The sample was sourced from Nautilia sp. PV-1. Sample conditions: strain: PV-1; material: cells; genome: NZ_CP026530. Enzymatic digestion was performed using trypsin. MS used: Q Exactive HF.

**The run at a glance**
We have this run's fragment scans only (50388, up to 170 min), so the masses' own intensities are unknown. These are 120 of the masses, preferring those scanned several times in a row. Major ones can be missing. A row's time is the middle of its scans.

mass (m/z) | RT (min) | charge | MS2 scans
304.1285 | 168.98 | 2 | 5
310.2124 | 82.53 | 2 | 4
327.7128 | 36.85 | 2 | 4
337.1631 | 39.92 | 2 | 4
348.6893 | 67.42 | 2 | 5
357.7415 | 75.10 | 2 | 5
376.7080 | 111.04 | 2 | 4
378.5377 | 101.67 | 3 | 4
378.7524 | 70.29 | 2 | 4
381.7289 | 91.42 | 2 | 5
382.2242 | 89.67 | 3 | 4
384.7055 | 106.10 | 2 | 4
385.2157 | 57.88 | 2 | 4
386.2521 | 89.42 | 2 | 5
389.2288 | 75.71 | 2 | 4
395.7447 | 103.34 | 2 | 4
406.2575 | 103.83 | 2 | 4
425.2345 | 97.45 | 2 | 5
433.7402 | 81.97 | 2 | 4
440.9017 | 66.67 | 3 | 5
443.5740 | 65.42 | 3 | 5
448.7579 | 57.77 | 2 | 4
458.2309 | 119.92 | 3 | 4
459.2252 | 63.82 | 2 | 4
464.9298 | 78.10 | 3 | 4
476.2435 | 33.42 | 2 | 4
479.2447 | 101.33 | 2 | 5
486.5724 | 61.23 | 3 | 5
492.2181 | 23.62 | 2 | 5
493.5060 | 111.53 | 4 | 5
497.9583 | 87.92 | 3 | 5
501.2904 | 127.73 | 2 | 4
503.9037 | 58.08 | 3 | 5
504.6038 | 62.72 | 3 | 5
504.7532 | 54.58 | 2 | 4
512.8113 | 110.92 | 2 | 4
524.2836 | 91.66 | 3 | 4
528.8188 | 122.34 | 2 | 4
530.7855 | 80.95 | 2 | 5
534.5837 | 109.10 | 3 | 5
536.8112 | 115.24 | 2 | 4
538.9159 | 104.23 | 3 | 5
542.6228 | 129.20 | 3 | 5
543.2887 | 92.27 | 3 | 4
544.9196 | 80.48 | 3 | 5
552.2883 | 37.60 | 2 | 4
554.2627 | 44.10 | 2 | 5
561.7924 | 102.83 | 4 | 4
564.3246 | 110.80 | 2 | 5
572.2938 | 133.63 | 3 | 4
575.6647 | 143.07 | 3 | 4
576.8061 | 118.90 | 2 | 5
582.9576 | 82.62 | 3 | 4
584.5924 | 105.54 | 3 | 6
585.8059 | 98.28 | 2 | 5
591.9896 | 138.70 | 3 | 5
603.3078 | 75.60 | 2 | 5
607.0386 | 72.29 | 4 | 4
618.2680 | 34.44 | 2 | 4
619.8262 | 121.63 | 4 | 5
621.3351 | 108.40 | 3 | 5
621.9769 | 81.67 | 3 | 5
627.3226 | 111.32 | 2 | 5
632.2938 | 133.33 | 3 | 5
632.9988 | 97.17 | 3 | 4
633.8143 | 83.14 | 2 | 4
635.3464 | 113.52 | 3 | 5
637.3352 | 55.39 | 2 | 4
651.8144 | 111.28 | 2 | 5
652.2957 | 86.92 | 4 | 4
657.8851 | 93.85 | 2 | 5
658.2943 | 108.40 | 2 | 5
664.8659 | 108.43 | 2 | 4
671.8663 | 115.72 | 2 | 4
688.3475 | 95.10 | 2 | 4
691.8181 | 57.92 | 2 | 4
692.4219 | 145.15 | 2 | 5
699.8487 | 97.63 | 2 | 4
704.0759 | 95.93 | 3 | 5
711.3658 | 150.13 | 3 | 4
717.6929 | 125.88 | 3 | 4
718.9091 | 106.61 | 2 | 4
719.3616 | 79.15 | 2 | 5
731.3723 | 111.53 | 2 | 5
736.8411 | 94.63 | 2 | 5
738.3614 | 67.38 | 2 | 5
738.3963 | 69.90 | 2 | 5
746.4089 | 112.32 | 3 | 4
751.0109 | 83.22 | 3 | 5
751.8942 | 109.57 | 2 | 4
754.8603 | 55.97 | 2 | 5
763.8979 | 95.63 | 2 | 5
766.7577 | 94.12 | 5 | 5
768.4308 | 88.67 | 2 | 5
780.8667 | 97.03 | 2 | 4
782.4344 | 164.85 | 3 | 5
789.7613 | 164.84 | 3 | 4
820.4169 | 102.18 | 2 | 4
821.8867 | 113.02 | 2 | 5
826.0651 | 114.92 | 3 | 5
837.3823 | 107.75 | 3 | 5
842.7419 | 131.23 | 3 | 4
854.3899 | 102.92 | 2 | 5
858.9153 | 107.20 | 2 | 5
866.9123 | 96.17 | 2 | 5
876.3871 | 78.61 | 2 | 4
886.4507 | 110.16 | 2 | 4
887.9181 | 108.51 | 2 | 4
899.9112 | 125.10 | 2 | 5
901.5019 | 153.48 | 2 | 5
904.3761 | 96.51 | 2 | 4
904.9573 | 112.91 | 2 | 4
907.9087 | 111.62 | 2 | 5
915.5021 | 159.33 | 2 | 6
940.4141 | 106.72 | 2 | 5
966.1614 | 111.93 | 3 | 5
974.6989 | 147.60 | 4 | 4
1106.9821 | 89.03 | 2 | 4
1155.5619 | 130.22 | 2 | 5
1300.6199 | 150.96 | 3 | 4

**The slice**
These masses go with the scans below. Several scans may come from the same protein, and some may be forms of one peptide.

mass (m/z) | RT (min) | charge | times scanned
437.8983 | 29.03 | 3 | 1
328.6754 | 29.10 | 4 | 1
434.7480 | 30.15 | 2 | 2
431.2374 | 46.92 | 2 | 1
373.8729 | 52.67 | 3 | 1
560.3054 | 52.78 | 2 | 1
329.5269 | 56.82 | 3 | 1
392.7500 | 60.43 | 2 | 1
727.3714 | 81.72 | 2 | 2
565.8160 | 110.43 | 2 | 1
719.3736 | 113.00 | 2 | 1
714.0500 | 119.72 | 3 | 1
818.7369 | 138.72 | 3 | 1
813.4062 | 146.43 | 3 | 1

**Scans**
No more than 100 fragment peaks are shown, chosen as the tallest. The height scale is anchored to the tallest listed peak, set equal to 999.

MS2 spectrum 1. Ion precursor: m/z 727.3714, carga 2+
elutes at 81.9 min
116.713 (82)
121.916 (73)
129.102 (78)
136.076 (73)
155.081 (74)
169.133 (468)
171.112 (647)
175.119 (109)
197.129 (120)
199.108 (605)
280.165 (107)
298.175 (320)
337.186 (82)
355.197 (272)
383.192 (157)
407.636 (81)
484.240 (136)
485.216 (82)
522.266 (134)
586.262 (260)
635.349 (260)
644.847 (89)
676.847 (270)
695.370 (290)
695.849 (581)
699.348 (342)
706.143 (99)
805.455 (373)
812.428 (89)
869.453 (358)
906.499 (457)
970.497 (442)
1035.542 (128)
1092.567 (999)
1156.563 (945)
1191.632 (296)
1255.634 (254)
Matches:
* TPVGETGIITYM[Oxidation]R (99%)
Peaks accounted for: 136.076: imm. Y, 169.133: int(PV-CO), 171.112: a2, 175.119: y1, 197.129: int(PV), 199.108: b2, 280.165: b3-H2O, 298.175: b3, 337.186: b4-H2O, 355.197: b4, 383.192: int(PVGE), 484.240: b5, 485.216: y3, 522.266: y4-CH4SO, 586.262: y4, 635.349: y5-CH4SO, 644.847: y12-CH4SO++, 676.847: y12++, 695.370: prec-CH4SO++, 699.348: y5, 805.455: y7-CH4SO, 812.428: y6, 869.453: y7, 906.499: y8-CH4SO, 970.497: y8, 1035.542: y9-CH4SO, 1092.567: y10-CH4SO, 1156.563: y10, 1191.632: y11-CH4SO, 1255.634: y11

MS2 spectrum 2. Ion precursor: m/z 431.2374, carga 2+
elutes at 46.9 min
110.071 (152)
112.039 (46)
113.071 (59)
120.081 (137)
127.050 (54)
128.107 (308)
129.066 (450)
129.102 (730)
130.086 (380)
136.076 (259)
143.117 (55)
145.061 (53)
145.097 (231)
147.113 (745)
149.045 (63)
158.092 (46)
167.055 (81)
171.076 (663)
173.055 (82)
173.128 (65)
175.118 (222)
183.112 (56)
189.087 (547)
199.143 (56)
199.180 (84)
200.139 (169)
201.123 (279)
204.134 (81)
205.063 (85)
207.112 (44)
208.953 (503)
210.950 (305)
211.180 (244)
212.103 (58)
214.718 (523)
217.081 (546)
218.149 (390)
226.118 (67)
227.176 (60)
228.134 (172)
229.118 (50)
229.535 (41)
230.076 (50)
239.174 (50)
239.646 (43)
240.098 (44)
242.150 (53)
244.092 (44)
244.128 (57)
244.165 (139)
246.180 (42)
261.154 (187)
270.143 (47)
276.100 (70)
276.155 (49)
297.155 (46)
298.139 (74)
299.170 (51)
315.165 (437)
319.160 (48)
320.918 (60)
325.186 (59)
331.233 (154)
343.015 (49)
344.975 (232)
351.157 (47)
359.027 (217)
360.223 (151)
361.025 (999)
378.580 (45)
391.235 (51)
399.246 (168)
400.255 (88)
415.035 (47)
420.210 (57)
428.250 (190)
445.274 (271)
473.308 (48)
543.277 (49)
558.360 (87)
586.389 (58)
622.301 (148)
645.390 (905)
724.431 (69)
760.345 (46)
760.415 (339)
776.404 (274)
Matches:
* TDSLNIAK (99%)
Peaks accounted for: 129.102: y1-H2O, 130.086: y1-NH3, 147.113: y1, 189.087: a2, 200.139: y2-H2O, 201.123: y2-NH3, 217.081: b2, 218.149: y2, 297.155: int(SLN-H2O), 299.170: int(NIA), 315.165: int(SLN), 331.233: y3, 428.250: y4-NH3, 445.274: y4, 558.360: y5, 645.390: y6, 760.415: y7

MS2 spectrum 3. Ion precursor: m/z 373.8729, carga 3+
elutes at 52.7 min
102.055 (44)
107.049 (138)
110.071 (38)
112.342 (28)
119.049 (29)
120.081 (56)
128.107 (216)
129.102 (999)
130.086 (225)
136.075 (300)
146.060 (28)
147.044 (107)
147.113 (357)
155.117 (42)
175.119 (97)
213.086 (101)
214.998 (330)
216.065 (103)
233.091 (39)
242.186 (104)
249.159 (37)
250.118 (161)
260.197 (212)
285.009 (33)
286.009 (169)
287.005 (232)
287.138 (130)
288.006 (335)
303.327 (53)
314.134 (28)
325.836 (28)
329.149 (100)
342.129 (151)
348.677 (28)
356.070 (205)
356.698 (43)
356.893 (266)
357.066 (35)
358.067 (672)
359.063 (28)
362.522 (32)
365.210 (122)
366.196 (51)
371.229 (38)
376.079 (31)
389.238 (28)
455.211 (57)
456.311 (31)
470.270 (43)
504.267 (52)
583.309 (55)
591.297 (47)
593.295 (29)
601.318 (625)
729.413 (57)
Matches:
* NYLKPDELK (99%)
Peaks accounted for: 102.055: imm. E, 129.102: y1-H2O, 130.086: y1-NH3, 136.075: imm. Y, 147.113: y1, 242.186: y2-H2O, 250.118: a2, 260.197: y2, 342.129: int(PDE), 356.698: y6-NH3++, 365.210: y6++, 371.229: y3-H2O, 389.238: y3, 455.211: int(PDEL), 504.267: y4, 583.309: y5-H2O, 601.318: y5, 729.413: y6

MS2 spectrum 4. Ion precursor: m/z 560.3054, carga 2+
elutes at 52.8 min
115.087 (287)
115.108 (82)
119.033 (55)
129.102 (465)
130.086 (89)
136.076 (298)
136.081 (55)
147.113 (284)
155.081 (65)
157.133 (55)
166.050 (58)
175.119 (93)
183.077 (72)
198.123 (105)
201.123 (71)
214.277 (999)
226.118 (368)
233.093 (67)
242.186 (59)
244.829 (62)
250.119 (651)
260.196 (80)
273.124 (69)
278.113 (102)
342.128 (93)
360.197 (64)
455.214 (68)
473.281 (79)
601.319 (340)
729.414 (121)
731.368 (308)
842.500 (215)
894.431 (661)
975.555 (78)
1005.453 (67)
The same neutral mass as scan 3, at another charge and at about the same time. Recurring here: scan 3's y1, y2, y5 and y6.
Matches:
* NYLKPDELK (99%)
Peaks accounted for: 129.102: y1-H2O, 130.086: y1-NH3, 136.076: imm. Y, 147.113: y1, 242.186: y2-H2O, 250.119: a2, 260.196: y2, 278.113: b2, 342.128: int(PDE), 455.214: int(PDEL), 601.319: y5, 729.414: y6, 731.368: b6, 842.500: y7

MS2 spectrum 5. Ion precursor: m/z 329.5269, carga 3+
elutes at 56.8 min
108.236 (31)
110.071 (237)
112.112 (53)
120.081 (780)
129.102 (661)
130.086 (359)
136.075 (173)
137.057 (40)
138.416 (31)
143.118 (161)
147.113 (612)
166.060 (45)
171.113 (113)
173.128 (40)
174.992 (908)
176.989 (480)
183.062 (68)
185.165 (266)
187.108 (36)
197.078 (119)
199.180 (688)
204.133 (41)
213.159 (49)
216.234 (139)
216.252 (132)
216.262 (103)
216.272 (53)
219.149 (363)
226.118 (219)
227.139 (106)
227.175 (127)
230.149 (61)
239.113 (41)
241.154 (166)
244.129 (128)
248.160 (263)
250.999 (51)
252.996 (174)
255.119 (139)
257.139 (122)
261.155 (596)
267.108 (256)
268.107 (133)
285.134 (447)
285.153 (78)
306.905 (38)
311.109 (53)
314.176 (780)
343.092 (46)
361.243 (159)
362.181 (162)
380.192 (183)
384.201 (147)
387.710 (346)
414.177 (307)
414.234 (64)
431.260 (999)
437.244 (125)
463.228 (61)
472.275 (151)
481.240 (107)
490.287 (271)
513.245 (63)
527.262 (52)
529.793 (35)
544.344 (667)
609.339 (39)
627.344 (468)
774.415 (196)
Matches:
* IVFHEITK (99%)
Peaks accounted for: 110.071: imm. H, 120.081: imm. F, 129.102: y1-H2O, 130.086: y1-NH3, 147.113: y1, 185.165: a2, 213.159: b2, 230.149: y2-H2O, 248.160: y2, 314.176: y5++, 361.243: y3, 362.181: int(HEI-H2O), 380.192: int(HEI), 384.201: int(VFH), 387.710: y6++, 414.177: int(FHE), 437.244: y7++, 472.275: y4-H2O, 481.240: int(HEIT), 490.287: y4, 513.245: int(VFHE), 527.262: int(FHEI), 609.339: y5-H2O, 627.344: y5, 774.415: y6

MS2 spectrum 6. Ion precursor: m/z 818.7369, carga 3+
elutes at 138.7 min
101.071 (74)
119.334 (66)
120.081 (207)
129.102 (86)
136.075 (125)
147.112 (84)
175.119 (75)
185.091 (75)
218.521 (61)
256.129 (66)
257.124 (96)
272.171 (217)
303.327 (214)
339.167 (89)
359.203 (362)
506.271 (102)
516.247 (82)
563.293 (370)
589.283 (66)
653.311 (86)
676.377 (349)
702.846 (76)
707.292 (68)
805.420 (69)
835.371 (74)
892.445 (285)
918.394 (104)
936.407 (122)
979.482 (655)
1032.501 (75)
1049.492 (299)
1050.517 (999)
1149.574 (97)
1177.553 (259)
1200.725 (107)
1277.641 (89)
Matches:
* SPAPFM[Oxidation]TSTLQQVASSELGFSPR (98%)
Peaks accounted for: 101.071: imm. Q, 120.081: imm. F, 175.119: y1, 185.091: b2, 256.129: b3, 257.124: int(QQ), 272.171: y2, 359.203: y3, 506.271: y4, 563.293: y5, 676.377: y6, 805.420: y7, 835.371: b8, 892.445: y8, 918.394: b9-H2O, 936.407: b9, 979.482: y9, 1032.501: y10-H2O, 1049.492: b10, 1050.517: y10, 1149.574: y11, 1177.553: b11, 1277.641: y12

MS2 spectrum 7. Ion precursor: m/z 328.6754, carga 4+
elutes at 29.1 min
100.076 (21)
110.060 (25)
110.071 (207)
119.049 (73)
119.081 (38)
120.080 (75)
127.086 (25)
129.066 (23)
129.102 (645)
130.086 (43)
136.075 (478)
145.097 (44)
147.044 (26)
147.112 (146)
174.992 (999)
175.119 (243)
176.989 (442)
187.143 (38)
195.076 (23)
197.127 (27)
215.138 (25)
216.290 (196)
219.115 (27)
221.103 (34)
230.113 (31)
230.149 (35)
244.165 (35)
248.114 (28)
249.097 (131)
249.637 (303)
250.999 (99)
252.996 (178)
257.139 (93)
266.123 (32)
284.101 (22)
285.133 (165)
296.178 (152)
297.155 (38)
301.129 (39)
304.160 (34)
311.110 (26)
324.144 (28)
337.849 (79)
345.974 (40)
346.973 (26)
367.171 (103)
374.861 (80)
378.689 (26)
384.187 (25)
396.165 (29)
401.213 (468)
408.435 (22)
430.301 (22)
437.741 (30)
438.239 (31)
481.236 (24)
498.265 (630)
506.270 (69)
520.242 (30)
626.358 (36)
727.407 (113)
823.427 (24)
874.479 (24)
Matches:
* ATQHFTKPPER (99%)
Peaks accounted for: 110.071: imm. H, 120.080: imm. F, 145.097: a2, 175.119: y1, 249.637: y4++, 304.160: y2, 337.849: y8+++, 367.171: int(TQH), 384.187: y3-NH3, 401.213: y3, 437.741: y7++, 438.239: y7++ isotope, 481.236: y4-NH3, 498.265: y4, 506.270: y8++, 626.358: y5, 727.407: y6, 874.479: y7

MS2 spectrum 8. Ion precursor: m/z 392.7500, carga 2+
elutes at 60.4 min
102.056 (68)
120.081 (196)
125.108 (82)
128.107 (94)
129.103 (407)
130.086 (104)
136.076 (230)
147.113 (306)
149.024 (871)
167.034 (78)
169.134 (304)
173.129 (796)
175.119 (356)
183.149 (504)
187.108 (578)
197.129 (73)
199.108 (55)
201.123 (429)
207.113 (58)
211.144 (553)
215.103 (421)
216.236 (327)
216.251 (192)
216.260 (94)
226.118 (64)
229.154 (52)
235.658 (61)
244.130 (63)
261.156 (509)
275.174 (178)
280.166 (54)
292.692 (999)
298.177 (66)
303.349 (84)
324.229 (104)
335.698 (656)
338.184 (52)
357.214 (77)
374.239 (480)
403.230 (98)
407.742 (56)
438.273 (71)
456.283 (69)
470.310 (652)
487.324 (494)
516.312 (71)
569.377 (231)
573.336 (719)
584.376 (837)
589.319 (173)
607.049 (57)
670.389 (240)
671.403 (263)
Matches:
* LSPLLNK (99%)
Peaks accounted for: 129.103: y1-H2O, 130.086: y1-NH3, 147.113: y1, 173.129: a2, 201.123: b2, 244.130: y2-NH3, 261.156: y2, 280.166: b3-H2O, 292.692: y5++, 298.177: b3, 324.229: int(PLL), 357.214: y3-NH3, 374.239: y3, 438.273: int(PLLN), 487.324: y4, 584.376: y5, 671.403: y6
Another precursor seems to contribute: LPGIVER/2 at m/z 392.24, with 175.119: y1, 211.144: b2, 403.230: y3, 516.312: y4, 573.336: y5, 670.389: y6

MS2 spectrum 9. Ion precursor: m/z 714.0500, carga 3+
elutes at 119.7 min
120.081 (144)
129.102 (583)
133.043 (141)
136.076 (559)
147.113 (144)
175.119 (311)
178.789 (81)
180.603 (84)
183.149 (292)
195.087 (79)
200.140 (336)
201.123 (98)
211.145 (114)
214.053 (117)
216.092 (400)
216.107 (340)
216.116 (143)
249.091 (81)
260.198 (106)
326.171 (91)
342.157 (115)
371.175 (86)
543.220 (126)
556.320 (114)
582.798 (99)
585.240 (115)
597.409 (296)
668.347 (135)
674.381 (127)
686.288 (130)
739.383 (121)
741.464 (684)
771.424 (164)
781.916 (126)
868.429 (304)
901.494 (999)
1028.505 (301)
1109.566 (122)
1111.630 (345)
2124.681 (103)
Matches:
* IAKPIDETC[Carbamidomethyl]PLC[Carbamidomethyl]GSPLVIR selected as M+1 (90%)
Peaks accounted for: 133.043: imm. C(cam), 175.119: y1, 326.171: int(PID), 371.175: int(C[Carbamidomethyl]PL), 556.320: y10++, 597.409: y5, 741.464: y7, 868.429: b16-NH3++, 901.494: y8, 1028.505: b9, 1111.630: y10

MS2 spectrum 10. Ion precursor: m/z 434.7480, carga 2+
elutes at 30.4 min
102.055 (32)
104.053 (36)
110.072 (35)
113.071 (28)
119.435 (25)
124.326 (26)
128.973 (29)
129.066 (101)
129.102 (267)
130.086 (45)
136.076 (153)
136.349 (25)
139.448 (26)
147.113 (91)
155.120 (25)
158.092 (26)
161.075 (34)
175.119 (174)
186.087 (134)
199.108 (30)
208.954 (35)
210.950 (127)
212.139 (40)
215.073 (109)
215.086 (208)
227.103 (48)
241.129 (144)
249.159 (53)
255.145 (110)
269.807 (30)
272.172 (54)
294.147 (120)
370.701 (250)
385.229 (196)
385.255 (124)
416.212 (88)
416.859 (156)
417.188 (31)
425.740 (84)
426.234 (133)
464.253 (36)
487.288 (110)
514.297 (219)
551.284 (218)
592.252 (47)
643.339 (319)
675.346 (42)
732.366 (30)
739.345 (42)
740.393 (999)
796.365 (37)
Matches:
* KPEELPR (99%)
Peaks accounted for: 102.055: imm. E, 158.092: y1-NH3, 175.119: y1, 199.108: int(PE-CO), 227.103: int(PE), 255.145: y2-NH3, 272.172: y2, 370.701: y6++, 385.255: y3, 425.740: prec-H2O++, 426.234: prec-NH3++, 514.297: y4, 643.339: y5, 740.393: y6
Another precursor seems to contribute: AGGMSAVM[Oxidation]K/2 at m/z 434.21, with 129.066: b2, 147.113: y1, 186.087: b3, 294.147: y2, 464.253: y4, 551.284: y5, 739.345: y7, 796.365: y8

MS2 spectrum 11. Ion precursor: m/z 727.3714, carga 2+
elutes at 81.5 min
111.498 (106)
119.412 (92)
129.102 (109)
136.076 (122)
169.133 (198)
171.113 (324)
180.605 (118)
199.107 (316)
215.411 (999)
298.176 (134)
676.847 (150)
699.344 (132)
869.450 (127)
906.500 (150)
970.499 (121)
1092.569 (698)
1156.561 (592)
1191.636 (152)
The same precursor as scan 1 and at about the same time. Shared peaks include scan 1's b2, b3, y5, y7, y8, y10 and y12++.
Matches:
* TPVGETGIITYM[Oxidation]R (99%)
Peaks accounted for: 136.076: imm. Y, 171.113: a2, 199.107: b2, 298.176: b3, 676.847: y12++, 699.344: y5, 869.450: y7, 906.500: y8-CH4SO, 970.499: y8, 1092.569: y10-CH4SO, 1156.561: y10, 1191.636: y11-CH4SO

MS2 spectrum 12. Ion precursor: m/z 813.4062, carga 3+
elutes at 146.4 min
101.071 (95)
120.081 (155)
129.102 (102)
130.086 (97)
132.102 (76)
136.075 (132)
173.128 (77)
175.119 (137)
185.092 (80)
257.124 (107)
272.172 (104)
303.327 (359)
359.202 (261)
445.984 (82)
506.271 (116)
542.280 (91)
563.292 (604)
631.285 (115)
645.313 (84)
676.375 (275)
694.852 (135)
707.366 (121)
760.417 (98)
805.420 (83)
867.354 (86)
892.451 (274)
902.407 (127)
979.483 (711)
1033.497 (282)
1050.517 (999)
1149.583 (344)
Compared with scan 6, this peptide measures about 15.99 Da lighter. Shared peaks include scan 6's y4, y5, y6, y7, y8, y9, y10 and y11. Shifted by that mass: that scan's b10 to 1033.497.
Matches:
* SPAPFMTSTLQQVASSELGFSPR (99%)
Peaks accounted for: 101.071: imm. Q, 120.081: imm. F, 175.119: y1, 185.092: b2, 257.124: int(QQ), 272.172: y2, 359.202: y3, 506.271: y4, 563.292: y5, 631.285: b6, 676.375: y6, 805.420: y7, 892.451: y8, 902.407: b9-H2O, 979.483: y9, 1033.497: b10, 1050.517: y10, 1149.583: y11

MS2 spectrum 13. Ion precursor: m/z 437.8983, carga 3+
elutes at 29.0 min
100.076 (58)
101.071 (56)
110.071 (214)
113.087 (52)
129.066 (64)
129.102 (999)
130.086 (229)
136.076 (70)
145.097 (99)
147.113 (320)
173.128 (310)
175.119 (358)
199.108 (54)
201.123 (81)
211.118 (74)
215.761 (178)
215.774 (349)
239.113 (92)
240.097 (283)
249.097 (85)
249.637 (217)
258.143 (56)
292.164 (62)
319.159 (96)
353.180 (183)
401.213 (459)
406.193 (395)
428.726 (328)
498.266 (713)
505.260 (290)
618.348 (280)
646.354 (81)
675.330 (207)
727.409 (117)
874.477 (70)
Same neutral mass as scan 7, in a different charge state and at about the same time. Recurring here: scan 7's y1, y3, y4, y4++, y6 and y7.
Matches:
* ATQHFTKPPER (99%)
Peaks accounted for: 101.071: imm. Q, 110.071: imm. H, 145.097: a2, 175.119: y1, 249.637: y4++, 401.213: y3, 498.266: y4, 727.409: y6, 874.477: y7

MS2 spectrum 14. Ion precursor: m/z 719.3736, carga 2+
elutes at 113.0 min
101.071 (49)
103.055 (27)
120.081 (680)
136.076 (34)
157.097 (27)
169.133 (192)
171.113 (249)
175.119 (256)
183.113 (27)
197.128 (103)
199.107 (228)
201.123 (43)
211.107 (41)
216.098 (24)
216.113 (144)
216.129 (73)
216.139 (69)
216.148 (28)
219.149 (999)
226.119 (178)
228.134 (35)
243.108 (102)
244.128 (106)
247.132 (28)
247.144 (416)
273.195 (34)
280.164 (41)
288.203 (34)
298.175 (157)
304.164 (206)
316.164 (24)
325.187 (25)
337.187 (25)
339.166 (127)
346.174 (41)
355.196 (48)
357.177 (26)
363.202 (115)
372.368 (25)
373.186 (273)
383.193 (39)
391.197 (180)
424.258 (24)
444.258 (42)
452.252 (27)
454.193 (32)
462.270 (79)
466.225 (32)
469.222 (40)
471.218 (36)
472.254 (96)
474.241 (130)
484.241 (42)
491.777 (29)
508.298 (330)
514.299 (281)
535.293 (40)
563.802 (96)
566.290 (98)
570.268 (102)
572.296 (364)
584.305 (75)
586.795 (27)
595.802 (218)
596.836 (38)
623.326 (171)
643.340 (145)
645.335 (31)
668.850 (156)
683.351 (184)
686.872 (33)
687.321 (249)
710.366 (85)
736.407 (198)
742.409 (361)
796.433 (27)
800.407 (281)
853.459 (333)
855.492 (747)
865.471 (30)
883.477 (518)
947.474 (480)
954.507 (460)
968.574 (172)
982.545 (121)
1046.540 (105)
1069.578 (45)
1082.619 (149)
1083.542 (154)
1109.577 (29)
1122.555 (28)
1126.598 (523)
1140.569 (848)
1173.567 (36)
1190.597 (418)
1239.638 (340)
Relative to scan 1, the neutral mass is about 16.00 Da lighter. Shared peaks include that scan's b2, b3, b4, b5 and y1. Moved by the same mass: scan 1's y3 to 469.222, y4 to 570.268, y5 to 683.351, y6 to 796.433, y7 to 853.459.
Matches:
* TPVGETGIITYMR (99%)
Peaks accounted for: 136.076: imm. Y, 171.113: a2, 175.119: y1, 199.107: b2, 280.164: b3-H2O, 298.175: b3, 337.187: b4-H2O, 355.196: b4, 383.193: int(PVGE), 466.225: b5-H2O, 469.222: y3, 484.241: b5, 570.268: y4, 668.850: y12++, 683.351: y5, 710.366: prec-H2O++, 796.433: y6, 853.459: y7, 954.507: y8, 1083.542: y9, 1122.555: y10-H2O, 1140.569: y10, 1239.638: y11

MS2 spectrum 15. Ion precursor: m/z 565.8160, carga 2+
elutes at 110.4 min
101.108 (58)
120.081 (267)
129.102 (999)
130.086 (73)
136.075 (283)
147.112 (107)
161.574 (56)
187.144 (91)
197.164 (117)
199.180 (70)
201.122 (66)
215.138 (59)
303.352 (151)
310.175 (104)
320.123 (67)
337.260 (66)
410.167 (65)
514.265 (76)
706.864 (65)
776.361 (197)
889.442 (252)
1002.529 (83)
Matches:
* KLIFDGFYK (99%)
Peaks accounted for: 101.108: a1, 120.081: imm. F, 129.102: y1-H2O, 130.086: y1-NH3, 136.075: imm. Y, 147.112: y1, 310.175: y2, 320.123: int(FDG), 337.260: b3-H2O, 514.265: y4, 776.361: y6, 889.442: y7, 1002.529: y8

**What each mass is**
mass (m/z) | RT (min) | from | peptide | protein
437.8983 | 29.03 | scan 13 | ATQHFTKPPER | topA
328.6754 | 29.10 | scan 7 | ATQHFTKPPER | topA
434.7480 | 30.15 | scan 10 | KPEELPR | topA
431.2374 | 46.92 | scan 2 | TDSLNIAK | topA
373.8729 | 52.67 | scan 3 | NYLKPDELK | topA
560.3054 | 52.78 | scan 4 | NYLKPDELK | topA
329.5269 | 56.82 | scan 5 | IVFHEITK | topA
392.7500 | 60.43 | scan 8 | LSPLLNK | topA
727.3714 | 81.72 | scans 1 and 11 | TPVGETGIITYM[Oxidation]R | topA
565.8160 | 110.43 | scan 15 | KLIFDGFYK | topA
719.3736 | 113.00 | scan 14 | TPVGETGIITYMR | topA
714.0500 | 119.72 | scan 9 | IAKPIDETC[Carbamidomethyl]PLC[Carbamidomethyl]GSPLVIR selected as M+1 | topA
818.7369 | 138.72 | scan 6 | SPAPFM[Oxidation]TSTLQQVASSELGFSPR | topA
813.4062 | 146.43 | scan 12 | SPAPFMTSTLQQVASSELGFSPR | topA

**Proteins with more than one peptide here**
- Scans 1, 2, 3, 4, 5, 6, 7, 8, 9, 10, 11, 12, 13, 14 and 15: 10 peptides of DNA topoisomerase 1 (topA, B9L7D9, Nautilia profundicola). These scans cover residues 102-116, 151-157, 250-272, 287-307, 359-367, 406-414, 441-451 and 562-580 of its 728 residues.